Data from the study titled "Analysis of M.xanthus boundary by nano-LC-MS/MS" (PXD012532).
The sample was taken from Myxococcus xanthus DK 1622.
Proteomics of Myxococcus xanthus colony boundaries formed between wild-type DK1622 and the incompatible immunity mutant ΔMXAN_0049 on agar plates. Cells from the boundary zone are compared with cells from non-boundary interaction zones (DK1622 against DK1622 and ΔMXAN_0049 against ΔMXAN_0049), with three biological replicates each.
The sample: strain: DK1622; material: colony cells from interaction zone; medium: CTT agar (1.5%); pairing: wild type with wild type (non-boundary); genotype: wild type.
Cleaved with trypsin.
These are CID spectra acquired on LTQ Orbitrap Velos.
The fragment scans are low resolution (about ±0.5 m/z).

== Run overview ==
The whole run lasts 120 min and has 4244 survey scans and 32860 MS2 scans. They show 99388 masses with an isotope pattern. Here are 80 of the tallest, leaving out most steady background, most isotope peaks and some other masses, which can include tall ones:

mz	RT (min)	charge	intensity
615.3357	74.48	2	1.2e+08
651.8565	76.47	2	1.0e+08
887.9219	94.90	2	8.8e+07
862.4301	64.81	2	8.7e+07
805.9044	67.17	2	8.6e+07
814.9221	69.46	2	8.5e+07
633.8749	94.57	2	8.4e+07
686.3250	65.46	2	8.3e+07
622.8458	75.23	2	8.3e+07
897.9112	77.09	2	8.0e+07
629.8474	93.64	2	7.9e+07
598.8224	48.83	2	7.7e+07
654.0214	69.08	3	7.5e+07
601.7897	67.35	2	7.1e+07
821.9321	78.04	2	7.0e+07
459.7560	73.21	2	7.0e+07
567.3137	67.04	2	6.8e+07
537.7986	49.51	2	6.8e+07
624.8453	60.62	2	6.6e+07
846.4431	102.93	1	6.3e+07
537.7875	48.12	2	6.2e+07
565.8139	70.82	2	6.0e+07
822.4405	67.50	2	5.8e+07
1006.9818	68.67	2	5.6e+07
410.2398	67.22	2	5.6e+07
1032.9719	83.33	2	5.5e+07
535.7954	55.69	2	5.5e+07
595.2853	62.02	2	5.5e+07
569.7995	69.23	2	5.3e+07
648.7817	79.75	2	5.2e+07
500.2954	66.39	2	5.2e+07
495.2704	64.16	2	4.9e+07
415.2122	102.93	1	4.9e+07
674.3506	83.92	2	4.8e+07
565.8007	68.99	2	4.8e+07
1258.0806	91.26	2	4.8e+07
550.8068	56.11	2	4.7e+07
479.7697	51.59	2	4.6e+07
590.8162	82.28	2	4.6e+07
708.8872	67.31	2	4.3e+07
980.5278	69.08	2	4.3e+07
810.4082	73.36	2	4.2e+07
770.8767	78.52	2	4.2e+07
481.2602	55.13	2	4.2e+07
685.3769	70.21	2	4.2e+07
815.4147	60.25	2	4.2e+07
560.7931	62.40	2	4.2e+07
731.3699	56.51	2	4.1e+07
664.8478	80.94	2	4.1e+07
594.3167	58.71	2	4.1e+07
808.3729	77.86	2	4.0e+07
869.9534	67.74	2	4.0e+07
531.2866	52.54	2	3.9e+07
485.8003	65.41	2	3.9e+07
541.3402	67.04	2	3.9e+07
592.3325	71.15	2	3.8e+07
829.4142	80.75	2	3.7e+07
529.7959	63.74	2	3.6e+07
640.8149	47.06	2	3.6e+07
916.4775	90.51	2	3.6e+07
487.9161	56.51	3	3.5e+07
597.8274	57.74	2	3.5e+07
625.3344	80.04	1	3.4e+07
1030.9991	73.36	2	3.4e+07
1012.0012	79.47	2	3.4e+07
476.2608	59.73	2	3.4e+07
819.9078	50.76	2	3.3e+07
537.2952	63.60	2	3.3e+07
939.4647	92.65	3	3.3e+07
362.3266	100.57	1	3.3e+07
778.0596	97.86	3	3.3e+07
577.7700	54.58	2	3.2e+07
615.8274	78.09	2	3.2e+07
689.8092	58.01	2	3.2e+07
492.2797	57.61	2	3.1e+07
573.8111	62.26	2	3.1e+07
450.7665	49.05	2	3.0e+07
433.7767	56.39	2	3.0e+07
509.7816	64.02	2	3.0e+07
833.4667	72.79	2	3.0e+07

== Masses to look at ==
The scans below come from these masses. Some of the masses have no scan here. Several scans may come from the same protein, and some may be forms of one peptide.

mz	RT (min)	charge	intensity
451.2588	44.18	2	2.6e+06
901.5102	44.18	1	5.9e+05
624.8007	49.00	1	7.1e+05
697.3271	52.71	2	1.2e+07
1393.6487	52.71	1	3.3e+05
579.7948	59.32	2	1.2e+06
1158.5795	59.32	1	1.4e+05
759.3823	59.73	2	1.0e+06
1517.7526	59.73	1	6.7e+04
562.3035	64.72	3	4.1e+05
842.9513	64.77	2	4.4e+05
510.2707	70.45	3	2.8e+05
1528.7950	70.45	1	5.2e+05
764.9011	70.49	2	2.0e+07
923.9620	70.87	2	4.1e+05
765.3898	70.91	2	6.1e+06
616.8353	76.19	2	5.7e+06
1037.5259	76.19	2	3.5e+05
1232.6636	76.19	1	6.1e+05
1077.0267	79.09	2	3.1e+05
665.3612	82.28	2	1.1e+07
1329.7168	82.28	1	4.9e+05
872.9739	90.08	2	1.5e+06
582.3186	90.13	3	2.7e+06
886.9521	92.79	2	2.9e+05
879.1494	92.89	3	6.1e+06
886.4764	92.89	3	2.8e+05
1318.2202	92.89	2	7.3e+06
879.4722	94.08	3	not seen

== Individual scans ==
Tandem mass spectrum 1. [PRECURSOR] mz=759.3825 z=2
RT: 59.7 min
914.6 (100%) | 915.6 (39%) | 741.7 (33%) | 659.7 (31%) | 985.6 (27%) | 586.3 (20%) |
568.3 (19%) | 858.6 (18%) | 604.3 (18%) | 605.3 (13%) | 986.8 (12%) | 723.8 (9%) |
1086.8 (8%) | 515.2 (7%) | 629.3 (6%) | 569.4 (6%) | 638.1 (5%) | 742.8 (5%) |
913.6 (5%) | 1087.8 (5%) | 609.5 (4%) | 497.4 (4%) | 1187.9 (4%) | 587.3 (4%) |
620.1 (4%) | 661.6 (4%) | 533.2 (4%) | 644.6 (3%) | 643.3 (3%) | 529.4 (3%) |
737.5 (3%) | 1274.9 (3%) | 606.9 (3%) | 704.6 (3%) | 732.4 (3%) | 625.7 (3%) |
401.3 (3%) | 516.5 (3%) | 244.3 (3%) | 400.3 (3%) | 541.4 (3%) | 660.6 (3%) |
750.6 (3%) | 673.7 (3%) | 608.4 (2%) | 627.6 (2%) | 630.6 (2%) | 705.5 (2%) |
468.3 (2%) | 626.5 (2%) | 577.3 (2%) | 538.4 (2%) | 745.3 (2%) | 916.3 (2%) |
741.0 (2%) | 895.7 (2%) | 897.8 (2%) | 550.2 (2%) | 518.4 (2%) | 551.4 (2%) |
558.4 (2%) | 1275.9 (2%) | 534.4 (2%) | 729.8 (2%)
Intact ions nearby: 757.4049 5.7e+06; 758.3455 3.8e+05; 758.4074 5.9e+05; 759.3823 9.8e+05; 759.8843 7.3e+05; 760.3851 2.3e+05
Fragment matches: 518.4 = y5, 914.6 = y9, 985.6 = y10, 1086.8 = y11, 638.1 = y13++, 533.2 = b5, 604.3 = b6, 913.6 = b9, 586.3 = b6-H2O, 750.6 = precursor-H2O++, 915.6 = y9 iso1, 986.8 = y10 iso1, 1087.8 = y11 iso1
Suggested sequence: GWSTTAPIVSENGAK
Probability: 0.99

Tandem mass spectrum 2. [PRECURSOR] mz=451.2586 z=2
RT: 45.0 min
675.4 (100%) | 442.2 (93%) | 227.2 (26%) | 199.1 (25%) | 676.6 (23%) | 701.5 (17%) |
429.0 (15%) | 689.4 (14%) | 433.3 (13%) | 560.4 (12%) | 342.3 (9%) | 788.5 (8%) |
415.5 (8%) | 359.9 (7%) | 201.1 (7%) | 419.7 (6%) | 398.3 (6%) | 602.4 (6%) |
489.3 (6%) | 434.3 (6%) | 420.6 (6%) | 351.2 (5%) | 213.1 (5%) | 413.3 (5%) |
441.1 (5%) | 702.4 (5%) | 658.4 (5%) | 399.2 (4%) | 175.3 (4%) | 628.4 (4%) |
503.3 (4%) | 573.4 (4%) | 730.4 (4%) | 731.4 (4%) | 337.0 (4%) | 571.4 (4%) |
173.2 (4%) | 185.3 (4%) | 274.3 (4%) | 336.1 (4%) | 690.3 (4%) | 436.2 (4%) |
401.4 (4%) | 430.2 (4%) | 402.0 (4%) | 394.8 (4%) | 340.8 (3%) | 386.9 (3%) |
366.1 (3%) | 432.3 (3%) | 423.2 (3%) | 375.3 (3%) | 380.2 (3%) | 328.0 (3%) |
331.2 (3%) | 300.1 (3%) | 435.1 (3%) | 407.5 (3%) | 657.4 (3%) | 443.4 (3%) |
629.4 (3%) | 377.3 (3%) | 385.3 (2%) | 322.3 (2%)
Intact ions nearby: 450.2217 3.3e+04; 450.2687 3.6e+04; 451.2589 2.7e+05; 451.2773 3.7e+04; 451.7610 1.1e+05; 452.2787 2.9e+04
Fragment matches: 175.3 = y1, 274.3 = y2, 375.3 = y3, 489.3 = y4, 560.4 = y5, 675.4 = y6, 788.5 = y7, 227.2 = b2, 342.3 = b3, 413.3 = b4, 628.4 = b6, 657.4 = y6-H2O, 658.4 = y6-NH3, 199.1 = a2, 442.2 = precursor-H2O++, 676.6 = y6 iso1
Suggested sequence: LLDANTVR
Probability: 0.99

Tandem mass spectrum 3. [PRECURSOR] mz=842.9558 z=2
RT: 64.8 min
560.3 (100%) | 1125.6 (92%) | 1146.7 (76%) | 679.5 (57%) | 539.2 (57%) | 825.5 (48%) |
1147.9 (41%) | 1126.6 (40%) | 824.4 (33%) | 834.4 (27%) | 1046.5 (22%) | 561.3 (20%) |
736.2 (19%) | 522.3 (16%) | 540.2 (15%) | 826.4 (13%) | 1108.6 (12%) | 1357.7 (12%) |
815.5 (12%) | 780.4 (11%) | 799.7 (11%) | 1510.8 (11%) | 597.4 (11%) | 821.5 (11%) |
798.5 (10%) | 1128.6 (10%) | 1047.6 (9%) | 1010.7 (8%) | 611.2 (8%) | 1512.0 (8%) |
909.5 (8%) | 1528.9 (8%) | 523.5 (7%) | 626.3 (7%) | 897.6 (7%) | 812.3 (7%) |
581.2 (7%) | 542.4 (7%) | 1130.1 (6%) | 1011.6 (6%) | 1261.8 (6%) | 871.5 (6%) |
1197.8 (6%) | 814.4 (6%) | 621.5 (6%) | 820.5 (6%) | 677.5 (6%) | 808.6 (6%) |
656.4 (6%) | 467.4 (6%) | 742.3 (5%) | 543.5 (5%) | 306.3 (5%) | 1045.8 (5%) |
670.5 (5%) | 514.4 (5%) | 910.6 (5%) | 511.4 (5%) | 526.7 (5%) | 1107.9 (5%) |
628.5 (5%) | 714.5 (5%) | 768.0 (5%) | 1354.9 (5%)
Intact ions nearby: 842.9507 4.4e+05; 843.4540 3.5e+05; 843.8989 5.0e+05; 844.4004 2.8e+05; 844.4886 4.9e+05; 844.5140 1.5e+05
Relative to scan 2, this peptide measures about 783.39 Da heavier. The peaks in common include scan 2's y5. Shifted by that mass: that scan's b2 to 1010.7 (b10 here), b3 to 1125.6 (b11 here).
Fragment matches: 560.3 = y5, 523.5 = y10++, 1146.7 = y11, 1261.8 = y12, 1528.9 = y15, 539.2 = b5, 897.6 = b9, 1010.7 = b10, 1125.6 = b11, 1510.8 = b15, 542.4 = y5-H2O, 1128.6 = y11-H2O, 1357.7 = y13-NH3, 522.3 = b5-NH3, 1108.6 = b11-NH3, 511.4 = a5, 540.2 = b5 iso1, 561.3 = y5 iso1, 1011.6 = b10 iso1, 1126.6 = b11 iso1, 1147.9 = y11 iso1
Suggested sequence: RGPIDTGSLLDANTVR
Probability: 0.99

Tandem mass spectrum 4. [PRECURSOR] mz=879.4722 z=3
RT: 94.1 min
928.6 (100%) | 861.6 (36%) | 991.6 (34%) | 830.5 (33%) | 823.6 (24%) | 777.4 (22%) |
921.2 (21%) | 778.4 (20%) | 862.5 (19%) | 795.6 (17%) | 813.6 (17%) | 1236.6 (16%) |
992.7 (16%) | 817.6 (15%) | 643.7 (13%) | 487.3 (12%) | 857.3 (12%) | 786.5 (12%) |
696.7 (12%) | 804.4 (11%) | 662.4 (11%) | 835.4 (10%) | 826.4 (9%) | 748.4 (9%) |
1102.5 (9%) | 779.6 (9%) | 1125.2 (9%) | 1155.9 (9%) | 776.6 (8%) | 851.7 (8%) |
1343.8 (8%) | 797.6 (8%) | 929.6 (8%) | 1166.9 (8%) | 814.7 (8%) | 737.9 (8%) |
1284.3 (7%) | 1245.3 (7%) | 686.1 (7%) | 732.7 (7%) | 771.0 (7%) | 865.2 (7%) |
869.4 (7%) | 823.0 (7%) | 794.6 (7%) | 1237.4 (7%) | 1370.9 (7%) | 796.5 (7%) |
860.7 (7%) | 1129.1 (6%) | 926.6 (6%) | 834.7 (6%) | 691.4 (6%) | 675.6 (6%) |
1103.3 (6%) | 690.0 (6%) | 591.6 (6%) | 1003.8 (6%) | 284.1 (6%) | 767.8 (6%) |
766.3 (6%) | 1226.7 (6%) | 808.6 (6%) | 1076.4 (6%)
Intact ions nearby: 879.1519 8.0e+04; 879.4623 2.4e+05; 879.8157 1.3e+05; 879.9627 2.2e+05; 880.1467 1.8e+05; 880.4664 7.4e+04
Fragment matches: 662.4 = y6, 777.4 = y7, 823.6 = y15++, 795.6 = b8, 991.6 = b10, 817.6 = b16++, 1125.2 = y21-H2O++, 808.6 = b16-H2O++, 796.5 = b8 iso1, 992.7 = b10 iso1
Suggested sequence: LNAAPTQVPVPADPVYLLDQ(deam)TATIK
Probability: 0.65
Also possible: none of these (prob. 0.35)

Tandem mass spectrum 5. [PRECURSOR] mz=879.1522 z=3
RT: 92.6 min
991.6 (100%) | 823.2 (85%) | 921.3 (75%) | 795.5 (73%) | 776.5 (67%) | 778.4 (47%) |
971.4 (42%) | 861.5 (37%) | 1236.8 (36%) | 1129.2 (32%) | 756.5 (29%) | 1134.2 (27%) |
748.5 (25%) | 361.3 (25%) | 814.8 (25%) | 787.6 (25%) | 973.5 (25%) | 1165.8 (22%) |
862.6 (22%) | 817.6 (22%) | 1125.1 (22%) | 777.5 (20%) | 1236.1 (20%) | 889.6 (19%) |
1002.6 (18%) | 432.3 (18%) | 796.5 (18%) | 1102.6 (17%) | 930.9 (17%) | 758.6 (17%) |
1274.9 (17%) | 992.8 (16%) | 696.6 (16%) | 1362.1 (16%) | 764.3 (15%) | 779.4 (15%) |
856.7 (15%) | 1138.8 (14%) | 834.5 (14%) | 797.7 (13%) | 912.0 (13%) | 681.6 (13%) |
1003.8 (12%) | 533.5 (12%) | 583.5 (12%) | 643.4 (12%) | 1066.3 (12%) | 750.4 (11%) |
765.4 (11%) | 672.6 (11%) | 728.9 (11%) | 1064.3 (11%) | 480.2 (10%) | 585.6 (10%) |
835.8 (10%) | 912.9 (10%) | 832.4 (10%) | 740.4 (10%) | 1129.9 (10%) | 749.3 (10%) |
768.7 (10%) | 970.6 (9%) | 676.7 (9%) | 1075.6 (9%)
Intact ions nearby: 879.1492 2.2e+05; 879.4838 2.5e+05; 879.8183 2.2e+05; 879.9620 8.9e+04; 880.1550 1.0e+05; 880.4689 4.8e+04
Fragment matches: 361.3 = y3, 432.3 = y4, 533.5 = y5, 776.5 = y7, 889.6 = y8, 1002.6 = y9, 1165.8 = y10, 583.5 = y10++, 681.6 = y12++, 823.2 = y15++, 921.3 = y17++, 970.6 = y18++, 795.5 = b8, 991.6 = b10, 1274.9 = b13, 817.6 = b16++, 930.9 = b18++, 1102.6 = b21++, 778.4 = b8-NH3, 1129.2 = b22-H2O++, 779.4 = b8-NH3 iso1, 796.5 = b8 iso1, 992.8 = b10 iso1
Suggested sequence: LNAAPTQVPVPADPVYLLDQTATIK
Probability: 0.90

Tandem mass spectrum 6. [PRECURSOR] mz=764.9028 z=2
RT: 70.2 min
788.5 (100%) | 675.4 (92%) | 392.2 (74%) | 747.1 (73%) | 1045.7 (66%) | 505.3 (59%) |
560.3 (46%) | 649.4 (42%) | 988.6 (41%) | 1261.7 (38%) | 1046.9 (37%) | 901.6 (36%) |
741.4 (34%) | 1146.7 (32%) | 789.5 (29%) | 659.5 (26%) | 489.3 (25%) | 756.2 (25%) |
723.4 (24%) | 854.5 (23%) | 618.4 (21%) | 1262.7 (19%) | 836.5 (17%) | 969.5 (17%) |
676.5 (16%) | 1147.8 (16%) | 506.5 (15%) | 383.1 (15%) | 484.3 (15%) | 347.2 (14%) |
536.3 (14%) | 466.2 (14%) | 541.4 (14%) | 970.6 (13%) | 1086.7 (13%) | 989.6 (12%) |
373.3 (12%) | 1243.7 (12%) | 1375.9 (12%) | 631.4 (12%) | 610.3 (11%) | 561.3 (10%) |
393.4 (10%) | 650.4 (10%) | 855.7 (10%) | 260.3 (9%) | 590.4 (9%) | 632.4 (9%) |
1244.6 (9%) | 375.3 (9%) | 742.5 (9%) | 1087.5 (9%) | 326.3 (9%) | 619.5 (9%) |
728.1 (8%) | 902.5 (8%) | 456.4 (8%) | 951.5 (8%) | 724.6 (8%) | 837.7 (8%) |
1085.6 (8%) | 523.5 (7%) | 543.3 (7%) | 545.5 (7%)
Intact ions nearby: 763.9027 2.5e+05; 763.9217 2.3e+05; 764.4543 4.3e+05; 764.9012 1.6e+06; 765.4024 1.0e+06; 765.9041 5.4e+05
Relative to scan 3, this peptide measures about 156.11 Da lighter. The peaks in common include scan 3's y5, y10++, y11 and y12. Moved by the same mass: scan 3's b5 to 383.1 (b4 here), b9 to 741.4 (b8 here), b10 to 854.5 (b9 here), b11 to 969.5 (b10 here).
Fragment matches: 375.3 = y3, 489.3 = y4, 560.3 = y5, 675.4 = y6, 788.5 = y7, 901.6 = y8, 988.6 = y9, 1045.7 = y10, 523.5 = y10++, 1146.7 = y11, 1261.7 = y12, 631.4 = y12++, 383.1 = b4, 484.3 = b5, 541.4 = b6, 741.4 = b8, 854.5 = b9, 969.5 = b10, 543.3 = y5-NH3, 1243.7 = y12-H2O, 466.2 = b5-H2O, 610.3 = b7-H2O, 723.4 = b8-H2O, 836.5 = b9-H2O, 951.5 = b10-H2O, 756.2 = precursor-H2O++, 561.3 = y5 iso1, 676.5 = y6 iso1, 724.6 = b8-H2O iso1, 742.5 = b8 iso1, 789.5 = y7 iso1, 837.7 = b9-H2O iso1, 855.7 = b9 iso1, 902.5 = y8 iso1, 989.6 = y9 iso1, 1147.8 = y11 iso1, 1244.6 = y12-H2O iso1, 1262.7 = y12 iso1
Suggested sequence: GPIDTGSLLDANTVR
Probability: 0.99

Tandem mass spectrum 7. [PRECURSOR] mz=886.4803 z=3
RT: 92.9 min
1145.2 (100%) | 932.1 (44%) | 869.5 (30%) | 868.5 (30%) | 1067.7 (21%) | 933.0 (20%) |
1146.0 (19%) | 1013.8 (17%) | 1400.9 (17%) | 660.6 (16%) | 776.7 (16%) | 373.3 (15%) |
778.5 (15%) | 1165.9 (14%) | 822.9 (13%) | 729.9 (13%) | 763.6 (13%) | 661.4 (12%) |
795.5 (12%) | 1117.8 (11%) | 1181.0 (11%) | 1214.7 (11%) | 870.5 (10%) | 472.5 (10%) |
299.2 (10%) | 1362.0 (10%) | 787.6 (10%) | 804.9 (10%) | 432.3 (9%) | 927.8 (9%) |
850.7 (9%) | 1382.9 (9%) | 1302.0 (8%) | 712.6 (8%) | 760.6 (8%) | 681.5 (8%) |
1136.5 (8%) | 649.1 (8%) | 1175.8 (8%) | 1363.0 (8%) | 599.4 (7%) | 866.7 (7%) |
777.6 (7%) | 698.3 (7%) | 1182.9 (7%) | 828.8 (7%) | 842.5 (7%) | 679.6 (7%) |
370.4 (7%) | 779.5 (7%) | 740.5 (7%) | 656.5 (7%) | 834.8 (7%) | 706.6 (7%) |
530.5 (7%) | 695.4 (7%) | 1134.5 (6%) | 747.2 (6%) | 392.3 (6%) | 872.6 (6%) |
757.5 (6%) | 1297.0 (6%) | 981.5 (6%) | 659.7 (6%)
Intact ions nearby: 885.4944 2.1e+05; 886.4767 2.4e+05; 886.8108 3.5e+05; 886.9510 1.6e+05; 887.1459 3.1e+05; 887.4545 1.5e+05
Fragment matches: no assignments
Suggested sequence: unidentified

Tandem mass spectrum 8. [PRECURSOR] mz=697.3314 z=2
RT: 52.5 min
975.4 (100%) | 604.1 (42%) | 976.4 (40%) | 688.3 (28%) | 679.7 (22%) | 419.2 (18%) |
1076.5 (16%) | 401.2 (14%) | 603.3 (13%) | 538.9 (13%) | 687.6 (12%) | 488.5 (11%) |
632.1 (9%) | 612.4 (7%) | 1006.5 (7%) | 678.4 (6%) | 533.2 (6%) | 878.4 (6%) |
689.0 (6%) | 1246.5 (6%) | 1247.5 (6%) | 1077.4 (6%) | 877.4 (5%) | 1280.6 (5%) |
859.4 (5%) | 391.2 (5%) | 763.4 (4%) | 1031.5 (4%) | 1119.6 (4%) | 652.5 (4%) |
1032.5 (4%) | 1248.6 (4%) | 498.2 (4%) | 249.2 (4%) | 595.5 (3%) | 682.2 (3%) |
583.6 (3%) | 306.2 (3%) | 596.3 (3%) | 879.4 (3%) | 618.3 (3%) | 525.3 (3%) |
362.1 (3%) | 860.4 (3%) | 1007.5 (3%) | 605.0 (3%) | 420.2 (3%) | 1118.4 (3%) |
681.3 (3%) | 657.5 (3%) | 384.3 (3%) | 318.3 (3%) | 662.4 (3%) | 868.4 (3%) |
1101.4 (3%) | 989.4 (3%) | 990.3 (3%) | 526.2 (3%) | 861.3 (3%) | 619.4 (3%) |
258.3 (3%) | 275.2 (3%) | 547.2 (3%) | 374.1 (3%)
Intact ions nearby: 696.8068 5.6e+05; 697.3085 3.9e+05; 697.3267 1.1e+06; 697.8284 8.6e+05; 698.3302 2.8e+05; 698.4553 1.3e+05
Fragment matches: 275.2 = y2, 533.2 = y4, 662.4 = y5, 763.4 = y6, 878.4 = y7, 975.4 = y8, 488.5 = y8++, 1076.5 = y9, 538.9 = y9++, 612.4 = y10++, 1280.6 = y11, 318.3 = b3, 419.2 = b4, 1119.6 = b10, 1247.5 = b11, 401.2 = b4-H2O, 498.2 = b5-H2O, 1101.4 = b10-H2O, 391.2 = a4, 603.3 = a6 or y10-H2O++, 688.3 = precursor-H2O++, 420.2 = b4 iso1, 879.4 = y7 iso1, 976.4 = y8 iso1, 1077.4 = y9 iso1, 1248.6 = b11 iso1
Suggested sequence: IGFTPDTEEEQK
Probability: 0.99

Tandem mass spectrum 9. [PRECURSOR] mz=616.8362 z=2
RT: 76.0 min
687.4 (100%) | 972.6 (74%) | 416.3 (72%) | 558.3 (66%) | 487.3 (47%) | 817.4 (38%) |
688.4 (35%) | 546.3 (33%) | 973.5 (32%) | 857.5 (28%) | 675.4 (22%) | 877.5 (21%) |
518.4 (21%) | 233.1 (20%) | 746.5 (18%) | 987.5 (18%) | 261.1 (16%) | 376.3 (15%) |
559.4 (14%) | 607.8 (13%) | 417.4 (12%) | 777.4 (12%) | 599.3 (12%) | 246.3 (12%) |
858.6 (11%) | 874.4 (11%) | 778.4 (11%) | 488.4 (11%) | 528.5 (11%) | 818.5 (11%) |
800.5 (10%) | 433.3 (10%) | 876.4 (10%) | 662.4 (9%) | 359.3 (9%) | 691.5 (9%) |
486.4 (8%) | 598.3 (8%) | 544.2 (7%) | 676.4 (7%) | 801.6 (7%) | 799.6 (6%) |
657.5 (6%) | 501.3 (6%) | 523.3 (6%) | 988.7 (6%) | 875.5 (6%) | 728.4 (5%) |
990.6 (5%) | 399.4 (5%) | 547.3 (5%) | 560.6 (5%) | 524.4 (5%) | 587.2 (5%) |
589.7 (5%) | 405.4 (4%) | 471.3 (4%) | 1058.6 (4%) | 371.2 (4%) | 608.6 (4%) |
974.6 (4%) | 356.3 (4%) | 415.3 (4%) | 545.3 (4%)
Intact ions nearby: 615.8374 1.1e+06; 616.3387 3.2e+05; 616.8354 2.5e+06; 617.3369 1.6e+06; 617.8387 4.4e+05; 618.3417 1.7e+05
Fragment matches: 246.3 = y2, 359.3 = y3, 416.3 = y4, 487.3 = y5, 558.3 = y6, 687.4 = y7, 800.5 = y8, 857.5 = y9, 972.6 = y10, 261.1 = b2, 376.3 = b3, 433.3 = b4, 546.3 = b5, 675.4 = b6, 746.5 = b7, 817.4 = b8, 874.4 = b9, 987.5 = b10, 1058.6 = b11, 415.3 = b4-H2O, 657.5 = b6-H2O, 728.4 = b7-H2O, 233.1 = a2, 607.8 = precursor-H2O++, 417.4 = y4 iso1, 488.4 = y5 iso1, 547.3 = b5 iso1, 559.4 = y6 iso1, 676.4 = b6 iso1, 688.4 = y7 iso1, 801.6 = y8 iso1, 818.5 = b8 iso1, 858.6 = y9 iso1, 875.5 = b9 iso1, 973.5 = y10 iso1, 988.7 = b10 iso1
Suggested sequence: LFDGLEAAGIAR
Probability: 0.99

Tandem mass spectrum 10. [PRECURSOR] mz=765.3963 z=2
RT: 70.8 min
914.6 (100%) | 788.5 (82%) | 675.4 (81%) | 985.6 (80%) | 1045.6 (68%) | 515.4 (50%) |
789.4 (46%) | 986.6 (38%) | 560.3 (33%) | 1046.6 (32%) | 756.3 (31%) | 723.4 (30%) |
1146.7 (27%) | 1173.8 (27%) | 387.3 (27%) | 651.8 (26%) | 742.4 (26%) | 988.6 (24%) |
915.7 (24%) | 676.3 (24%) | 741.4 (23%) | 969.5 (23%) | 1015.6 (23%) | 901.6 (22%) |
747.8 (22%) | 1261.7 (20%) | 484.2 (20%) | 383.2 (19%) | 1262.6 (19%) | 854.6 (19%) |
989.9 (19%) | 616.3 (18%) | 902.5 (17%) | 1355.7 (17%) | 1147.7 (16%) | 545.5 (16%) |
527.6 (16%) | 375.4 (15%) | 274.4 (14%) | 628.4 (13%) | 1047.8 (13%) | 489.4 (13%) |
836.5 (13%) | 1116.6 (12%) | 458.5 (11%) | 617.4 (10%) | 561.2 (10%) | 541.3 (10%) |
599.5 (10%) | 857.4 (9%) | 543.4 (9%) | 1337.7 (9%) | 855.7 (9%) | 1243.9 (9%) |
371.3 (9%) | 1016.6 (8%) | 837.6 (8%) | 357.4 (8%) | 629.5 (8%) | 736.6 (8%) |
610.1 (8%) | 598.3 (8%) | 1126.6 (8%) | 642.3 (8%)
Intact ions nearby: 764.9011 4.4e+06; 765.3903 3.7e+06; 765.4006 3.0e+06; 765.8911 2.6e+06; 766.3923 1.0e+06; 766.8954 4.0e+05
Fragment matches: 375.4 = y3, 489.4 = y4, 560.3 = y5, 675.4 = y6, 788.5 = y7, 901.6 = y8, 988.6 = y9, 1045.6 = y10, 1146.7 = y11, 1261.7 = y12, 736.6 = y14++, 383.2 = b4, 484.2 = b5, 541.3 = b6, 628.4 = b7, 741.4 = b8, 854.6 = b9, 969.5 = b10, 723.4 = b8-H2O, 836.5 = b9-H2O, 1337.7 = b14-NH3, 1126.6 = a12, 756.3 = precursor-H2O++, 561.2 = y5 iso1, 676.3 = y6 iso1, 789.4 = y7 iso1, 837.6 = b9-H2O iso1, 855.7 = b9 iso1, 1046.6 = y10 iso1, 1147.7 = y11 iso1, 1262.6 = y12 iso1
Suggested sequence: GPIDTGSLLDANTVR isolated at M+1
Probability: 0.75
Also possible: GPIDTGSLLDAN(deam)TVR (prob. 0.10)
The 1 Da shift has two readings: isotope or deamidation.

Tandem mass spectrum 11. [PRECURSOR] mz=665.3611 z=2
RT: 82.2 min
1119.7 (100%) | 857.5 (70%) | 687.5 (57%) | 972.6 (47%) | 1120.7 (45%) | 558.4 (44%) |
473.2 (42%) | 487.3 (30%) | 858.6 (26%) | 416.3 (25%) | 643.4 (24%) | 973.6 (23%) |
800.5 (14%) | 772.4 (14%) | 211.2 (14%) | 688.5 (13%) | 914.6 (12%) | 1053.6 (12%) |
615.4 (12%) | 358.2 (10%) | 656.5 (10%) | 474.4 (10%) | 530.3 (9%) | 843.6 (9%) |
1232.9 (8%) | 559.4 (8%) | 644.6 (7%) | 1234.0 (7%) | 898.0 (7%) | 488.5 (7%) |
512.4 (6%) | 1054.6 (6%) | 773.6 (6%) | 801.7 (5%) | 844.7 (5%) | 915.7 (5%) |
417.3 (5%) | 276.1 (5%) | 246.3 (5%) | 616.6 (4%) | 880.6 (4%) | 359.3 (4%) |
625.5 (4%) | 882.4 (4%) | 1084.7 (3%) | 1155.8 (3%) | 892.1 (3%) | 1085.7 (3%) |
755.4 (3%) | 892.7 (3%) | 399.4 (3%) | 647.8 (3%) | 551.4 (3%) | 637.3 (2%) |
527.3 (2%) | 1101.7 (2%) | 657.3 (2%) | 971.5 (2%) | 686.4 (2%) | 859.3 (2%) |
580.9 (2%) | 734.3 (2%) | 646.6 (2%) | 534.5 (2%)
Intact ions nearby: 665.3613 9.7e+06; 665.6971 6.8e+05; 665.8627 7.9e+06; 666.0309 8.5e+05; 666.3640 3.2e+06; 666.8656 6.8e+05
Compared with scan 9, the neutral mass is about 97.05 Da heavier. The peaks in common include that scan's y3, y4, y5, y6, y7, y8, y9 and y10. Moved by the same mass: scan 9's b2 to 358.2 (b3 here), b3 to 473.2 (b4 here), b4 to 530.3 (b5 here), b5 to 643.4 (b6 here), b6 to 772.4 (b7 here).
Fragment matches: 246.3 = y2, 359.3 = y3, 416.3 = y4, 487.3 = y5, 558.4 = y6, 687.5 = y7, 800.5 = y8, 857.5 = y9, 972.6 = y10, 1119.7 = y11, 1232.9 = y12, 211.2 = b2, 358.2 = b3, 473.2 = b4, 530.3 = b5, 643.4 = b6, 772.4 = b7, 843.6 = b8, 914.6 = b9, 971.5 = b10, 1084.7 = b11, 1101.7 = y11-H2O, 615.4 = a6, 656.5 = precursor-H2O++, 417.3 = y4 iso1, 474.4 = b4 iso1, 488.5 = y5 iso1, 559.4 = y6 iso1, 644.6 = b6 iso1, 688.5 = y7 iso1, 773.6 = b7 iso1, 844.7 = b8 iso1, 858.6 = y9 iso1, 915.7 = b9 iso1, 973.6 = y10 iso1, 1120.7 = y11 iso1, 1234.0 = y12 iso1
Suggested sequence: PLFDGLEAAGIAR
Probability: 0.99

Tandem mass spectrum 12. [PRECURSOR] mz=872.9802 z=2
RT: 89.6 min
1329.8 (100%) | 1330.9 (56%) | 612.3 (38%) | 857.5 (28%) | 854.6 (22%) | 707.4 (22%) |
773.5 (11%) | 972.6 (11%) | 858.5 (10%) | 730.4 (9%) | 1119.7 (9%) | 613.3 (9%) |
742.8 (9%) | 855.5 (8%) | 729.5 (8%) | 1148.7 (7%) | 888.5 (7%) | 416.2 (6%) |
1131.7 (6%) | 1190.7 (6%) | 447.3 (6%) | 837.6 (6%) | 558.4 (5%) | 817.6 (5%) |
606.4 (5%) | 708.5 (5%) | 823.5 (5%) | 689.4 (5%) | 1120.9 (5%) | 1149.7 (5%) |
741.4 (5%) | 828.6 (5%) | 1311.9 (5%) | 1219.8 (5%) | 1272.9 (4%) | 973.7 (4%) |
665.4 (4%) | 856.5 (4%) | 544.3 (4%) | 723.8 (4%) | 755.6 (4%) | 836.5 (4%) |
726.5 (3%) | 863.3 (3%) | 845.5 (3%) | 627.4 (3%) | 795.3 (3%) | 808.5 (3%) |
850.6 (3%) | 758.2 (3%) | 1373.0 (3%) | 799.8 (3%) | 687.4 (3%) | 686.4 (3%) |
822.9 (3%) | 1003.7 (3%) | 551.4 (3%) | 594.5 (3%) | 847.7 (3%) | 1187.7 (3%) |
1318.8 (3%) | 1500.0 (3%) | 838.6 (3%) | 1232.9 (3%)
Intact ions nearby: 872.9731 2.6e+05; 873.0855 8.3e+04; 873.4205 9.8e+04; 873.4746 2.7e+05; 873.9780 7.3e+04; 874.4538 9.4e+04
Compared with scan 11, this peptide measures about 415.24 Da heavier. Shared peaks include that scan's y6, y7, y9, y10 and y11. Shifted by that mass: scan 11's b3 to 773.5 (b7 here), b4 to 888.5 (b8 here), b7 to 1187.7 (b11 here).
Fragment matches: 558.4 = y6, 687.4 = y7, 857.5 = y9, 972.6 = y10, 1119.7 = y11, 1329.8 = y13, 729.5 = y14++, 823.5 = y16++, 773.5 = b7, 888.5 = b8, 1187.7 = b11, 755.6 = b7-H2O, 858.5 = y9 iso1, 973.7 = y10 iso1, 1330.9 = y13 iso1
Suggested sequence: VGMKPLFDGLEAAGIAR
Probability: 0.99

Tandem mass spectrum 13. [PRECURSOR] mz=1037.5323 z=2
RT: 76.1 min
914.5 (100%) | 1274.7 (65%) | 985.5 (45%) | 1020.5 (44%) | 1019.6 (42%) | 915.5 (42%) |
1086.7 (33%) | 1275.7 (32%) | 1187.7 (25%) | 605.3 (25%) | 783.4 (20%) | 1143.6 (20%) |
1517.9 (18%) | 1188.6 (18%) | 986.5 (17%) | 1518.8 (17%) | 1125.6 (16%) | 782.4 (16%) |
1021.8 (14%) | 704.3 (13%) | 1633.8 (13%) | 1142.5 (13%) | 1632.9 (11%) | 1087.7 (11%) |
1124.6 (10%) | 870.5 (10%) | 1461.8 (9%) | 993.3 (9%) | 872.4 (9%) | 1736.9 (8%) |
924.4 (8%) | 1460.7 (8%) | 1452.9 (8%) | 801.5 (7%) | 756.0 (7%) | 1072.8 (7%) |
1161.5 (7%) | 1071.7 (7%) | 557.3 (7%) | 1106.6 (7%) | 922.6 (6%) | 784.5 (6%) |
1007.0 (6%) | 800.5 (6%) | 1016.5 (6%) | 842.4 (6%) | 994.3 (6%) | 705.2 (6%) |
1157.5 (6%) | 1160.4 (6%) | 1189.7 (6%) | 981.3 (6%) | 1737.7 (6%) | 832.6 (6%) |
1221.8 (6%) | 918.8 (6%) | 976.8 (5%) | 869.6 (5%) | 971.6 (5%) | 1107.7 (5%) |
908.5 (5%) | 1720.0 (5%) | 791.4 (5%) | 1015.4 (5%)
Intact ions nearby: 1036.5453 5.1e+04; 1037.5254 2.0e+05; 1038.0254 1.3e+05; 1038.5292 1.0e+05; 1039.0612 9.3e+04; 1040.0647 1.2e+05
Against scan 1, this peptide measures about 556.30 Da heavier. The peaks in common include that scan's y9, y10 and y11.
Fragment matches: 605.3 = y6, 704.3 = y7, 914.5 = y9, 985.5 = y10, 1086.7 = y11, 1187.7 = y12, 1274.7 = y13, 1460.7 = y14, 1517.9 = y15, 1632.9 = y16, 557.3 = b5, 782.4 = b7-H2O, 783.4 = b7-NH3, 869.6 = b8-H2O, 870.5 = b8-NH3, 1142.5 = b11-H2O, 1143.6 = b11-NH3, 1452.9 = b14-NH3, 705.2 = y7 iso1, 784.5 = b7-NH3 iso1, 915.5 = y9 iso1, 986.5 = y10 iso1, 1087.7 = y11 iso1, 1188.6 = y12 iso1, 1275.7 = y13 iso1, 1518.8 = y15 iso1, 1633.8 = y16 iso1
Suggested sequence: LNTLDGWSTTAPIVSENGAK
Probability: 0.99

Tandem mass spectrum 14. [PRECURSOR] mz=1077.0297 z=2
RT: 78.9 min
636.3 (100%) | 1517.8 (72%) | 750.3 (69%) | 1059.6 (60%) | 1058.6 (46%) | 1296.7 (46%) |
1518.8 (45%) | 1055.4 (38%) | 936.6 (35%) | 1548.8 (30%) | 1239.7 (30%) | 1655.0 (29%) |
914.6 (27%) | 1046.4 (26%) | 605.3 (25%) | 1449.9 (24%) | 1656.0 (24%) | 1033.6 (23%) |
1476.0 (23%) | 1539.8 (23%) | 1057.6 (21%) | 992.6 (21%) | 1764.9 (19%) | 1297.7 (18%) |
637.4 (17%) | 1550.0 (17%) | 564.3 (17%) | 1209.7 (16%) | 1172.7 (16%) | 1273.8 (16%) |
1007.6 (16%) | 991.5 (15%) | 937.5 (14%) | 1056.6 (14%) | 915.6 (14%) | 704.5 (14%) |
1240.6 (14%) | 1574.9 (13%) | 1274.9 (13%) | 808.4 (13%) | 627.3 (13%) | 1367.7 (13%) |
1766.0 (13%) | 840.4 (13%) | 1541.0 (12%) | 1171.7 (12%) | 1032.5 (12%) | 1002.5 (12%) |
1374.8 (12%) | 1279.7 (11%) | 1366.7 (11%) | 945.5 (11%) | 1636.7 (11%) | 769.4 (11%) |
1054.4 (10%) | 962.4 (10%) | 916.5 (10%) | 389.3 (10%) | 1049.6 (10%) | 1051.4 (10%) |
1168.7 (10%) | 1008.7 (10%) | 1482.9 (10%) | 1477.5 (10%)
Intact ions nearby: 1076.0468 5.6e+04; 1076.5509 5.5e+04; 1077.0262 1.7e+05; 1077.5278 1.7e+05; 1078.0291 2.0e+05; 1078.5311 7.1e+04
Fragment matches: 389.3 = y4, 605.3 = y6, 704.5 = y7, 914.6 = y9, 1517.8 = y15, 1655.0 = y16, 636.3 = b6, 1168.7 = b11, 1239.7 = b12, 1449.9 = b14, 1548.8 = b15, 1764.9 = b17, 1049.6 = b10-H2O, 637.4 = b6 iso1, 915.6 = y9 iso1, 1240.6 = b12 iso1, 1518.8 = y15 iso1, 1550.0 = b15 iso1, 1656.0 = y16 iso1, 1766.0 = b17 iso1
Suggested sequence: GLNTLDGWSTTAPIVSENGAK + a sodium ion in place of a proton (+21.982 Da) (site open)
Probability: 0.40
Also possible: none of these (prob. 0.60)

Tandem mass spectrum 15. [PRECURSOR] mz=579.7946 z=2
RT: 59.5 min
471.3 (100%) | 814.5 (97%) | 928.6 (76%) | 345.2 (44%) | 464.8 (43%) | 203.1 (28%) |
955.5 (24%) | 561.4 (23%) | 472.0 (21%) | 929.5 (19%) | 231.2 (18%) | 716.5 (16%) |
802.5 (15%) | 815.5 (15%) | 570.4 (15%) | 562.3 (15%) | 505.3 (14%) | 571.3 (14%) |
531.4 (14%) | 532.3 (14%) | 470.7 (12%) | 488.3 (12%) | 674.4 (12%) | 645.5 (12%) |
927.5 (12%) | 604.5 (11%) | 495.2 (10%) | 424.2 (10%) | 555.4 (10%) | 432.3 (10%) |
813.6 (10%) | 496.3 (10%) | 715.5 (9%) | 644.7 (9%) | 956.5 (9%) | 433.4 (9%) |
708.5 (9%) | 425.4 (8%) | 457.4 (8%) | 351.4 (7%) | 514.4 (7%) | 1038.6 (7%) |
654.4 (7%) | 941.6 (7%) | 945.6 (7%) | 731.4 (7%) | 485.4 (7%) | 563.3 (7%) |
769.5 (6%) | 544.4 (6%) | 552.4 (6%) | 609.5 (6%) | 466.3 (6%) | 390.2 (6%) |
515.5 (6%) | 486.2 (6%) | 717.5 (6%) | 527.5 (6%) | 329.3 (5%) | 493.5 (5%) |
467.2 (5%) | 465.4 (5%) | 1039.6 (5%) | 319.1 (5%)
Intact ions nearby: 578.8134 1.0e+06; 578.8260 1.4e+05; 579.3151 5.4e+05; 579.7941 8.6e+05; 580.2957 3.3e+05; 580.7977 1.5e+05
Fragment matches: 319.1 = y3, 390.2 = y4, 505.3 = y5, 604.5 = y6, 814.5 = y8, 928.6 = y9, 464.8 = y9++, 514.4 = y10++, 231.2 = b2, 345.2 = b3, 555.4 = b5, 654.4 = b6, 769.5 = b7, 955.5 = b9, 424.2 = b4-H2O, 527.5 = a5, 927.5 = a9, 815.5 = y8 iso1, 929.5 = y9 iso1, 956.5 = b9 iso1
Suggested sequence: MVNPLVDAN(deam)GK
Probability: 0.98

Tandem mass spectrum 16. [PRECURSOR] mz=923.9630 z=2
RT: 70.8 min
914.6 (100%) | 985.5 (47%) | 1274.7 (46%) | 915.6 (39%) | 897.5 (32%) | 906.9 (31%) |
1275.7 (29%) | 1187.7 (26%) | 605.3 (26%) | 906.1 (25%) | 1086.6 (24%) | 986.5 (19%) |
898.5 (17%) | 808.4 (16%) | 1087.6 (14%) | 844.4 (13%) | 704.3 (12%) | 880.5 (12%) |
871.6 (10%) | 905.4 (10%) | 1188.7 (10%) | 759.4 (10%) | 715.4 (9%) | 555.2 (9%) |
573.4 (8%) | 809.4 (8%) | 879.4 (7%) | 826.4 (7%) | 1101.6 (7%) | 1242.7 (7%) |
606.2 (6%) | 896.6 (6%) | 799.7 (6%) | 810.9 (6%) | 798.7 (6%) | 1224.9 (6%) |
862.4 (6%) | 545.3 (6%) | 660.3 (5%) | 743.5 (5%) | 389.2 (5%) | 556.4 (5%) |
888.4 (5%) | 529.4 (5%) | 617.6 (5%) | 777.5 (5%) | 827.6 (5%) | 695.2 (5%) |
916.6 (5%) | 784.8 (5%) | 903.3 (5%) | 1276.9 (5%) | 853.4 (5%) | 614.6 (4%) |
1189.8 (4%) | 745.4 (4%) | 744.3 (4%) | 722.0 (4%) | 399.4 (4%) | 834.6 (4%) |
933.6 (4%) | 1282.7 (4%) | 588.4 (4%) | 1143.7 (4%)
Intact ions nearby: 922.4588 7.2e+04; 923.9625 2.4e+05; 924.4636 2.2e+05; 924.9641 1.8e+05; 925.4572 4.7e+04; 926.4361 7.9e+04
Compared with scan 13, this peptide measures about 227.14 Da lighter. The peaks in common include scan 13's y6, y7, y9, y10, y11, y12 and y13.
Fragment matches: 389.2 = y4, 605.3 = y6, 704.3 = y7, 914.6 = y9, 985.5 = y10, 1086.6 = y11, 1187.7 = y12, 1274.7 = y13, 759.4 = y15++, 573.4 = b5, 660.3 = b6, 862.4 = b8, 1143.7 = b11, 1242.7 = b12, 588.4 = y6-NH3, 896.6 = y9-H2O, 897.5 = y9-NH3, 555.2 = b5-H2O, 844.4 = b8-H2O, 545.3 = a5, 606.2 = y6 iso1, 898.5 = y9-NH3 iso1, 986.5 = y10 iso1, 1087.6 = y11 iso1, 1188.7 = y12 iso1, 1275.7 = y13 iso1
Suggested sequence: TLDGWSTTAPIVSENGAK
Probability: 0.99

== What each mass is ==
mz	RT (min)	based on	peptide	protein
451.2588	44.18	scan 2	LLDANTVR	Lipoprotein (Q1CWS1)
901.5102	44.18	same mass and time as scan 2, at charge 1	LLDANTVR	Lipoprotein (Q1CWS1)
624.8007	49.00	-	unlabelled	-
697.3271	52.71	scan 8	IGFTPDTEEEQK	Lipoprotein (Q1CWS1)
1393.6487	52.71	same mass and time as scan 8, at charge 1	IGFTPDTEEEQK	Lipoprotein (Q1CWS1)
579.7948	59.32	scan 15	MVNPLVDAN(deam)GK	Lipoprotein (Q1CWS1)
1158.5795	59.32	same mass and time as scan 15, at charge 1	MVNPLVDAN(deam)GK	Lipoprotein (Q1CWS1)
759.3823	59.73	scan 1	GWSTTAPIVSENGAK	Lipoprotein (Q1CWS1)
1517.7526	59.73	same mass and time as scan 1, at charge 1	GWSTTAPIVSENGAK	Lipoprotein (Q1CWS1)
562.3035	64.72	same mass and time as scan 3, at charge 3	RGPIDTGSLLDANTVR	Lipoprotein (Q1CWS1)
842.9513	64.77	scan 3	RGPIDTGSLLDANTVR	Lipoprotein (Q1CWS1)
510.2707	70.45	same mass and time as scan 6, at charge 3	GPIDTGSLLDANTVR	Lipoprotein (Q1CWS1)
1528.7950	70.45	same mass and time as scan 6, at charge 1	GPIDTGSLLDANTVR	Lipoprotein (Q1CWS1)
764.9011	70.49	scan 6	GPIDTGSLLDANTVR	Lipoprotein (Q1CWS1)
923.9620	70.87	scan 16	TLDGWSTTAPIVSENGAK	Lipoprotein (Q1CWS1)
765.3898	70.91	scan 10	GPIDTGSLLDANTVR isolated at M+1 (uncertain)	Lipoprotein (Q1CWS1)
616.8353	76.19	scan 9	LFDGLEAAGIAR	Lipoprotein (Q1CWS1)
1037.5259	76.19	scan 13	LNTLDGWSTTAPIVSENGAK	Lipoprotein (Q1CWS1)
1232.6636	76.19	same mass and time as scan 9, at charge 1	LFDGLEAAGIAR	Lipoprotein (Q1CWS1)
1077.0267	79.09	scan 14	GLNTLDGWSTTAPIVSENGAK + a sodium ion in place of a proton (+21.982 Da) (site open) (only a guess)	Lipoprotein (Q1CWS1), if the peptide is right
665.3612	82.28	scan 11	PLFDGLEAAGIAR	Lipoprotein (Q1CWS1)
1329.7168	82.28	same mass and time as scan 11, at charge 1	PLFDGLEAAGIAR	Lipoprotein (Q1CWS1)
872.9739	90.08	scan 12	VGMKPLFDGLEAAGIAR	Lipoprotein (Q1CWS1)
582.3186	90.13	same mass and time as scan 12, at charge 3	VGMKPLFDGLEAAGIAR	Lipoprotein (Q1CWS1)
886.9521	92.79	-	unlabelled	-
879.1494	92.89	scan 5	LNAAPTQVPVPADPVYLLDQTATIK	Lipoprotein (Q1CWS1)
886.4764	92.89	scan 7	unlabelled	-
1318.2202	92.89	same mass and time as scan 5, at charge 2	LNAAPTQVPVPADPVYLLDQTATIK	Lipoprotein (Q1CWS1)
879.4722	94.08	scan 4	LNAAPTQVPVPADPVYLLDQ(deam)TATIK (uncertain)	Lipoprotein (Q1CWS1), if the peptide is right

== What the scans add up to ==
- Scans 1, 2, 3, 5, 6, 8, 9, 10, 11, 12, 13, 15 and 16: 12 peptides of Lipoprotein (MXAN_7039, Q1CWS1). These scans cover residues 328-363, 366-377, 460-470, 489-505 and 526-550 of its 1015 residues. Scans 4 and 14 may belong here too.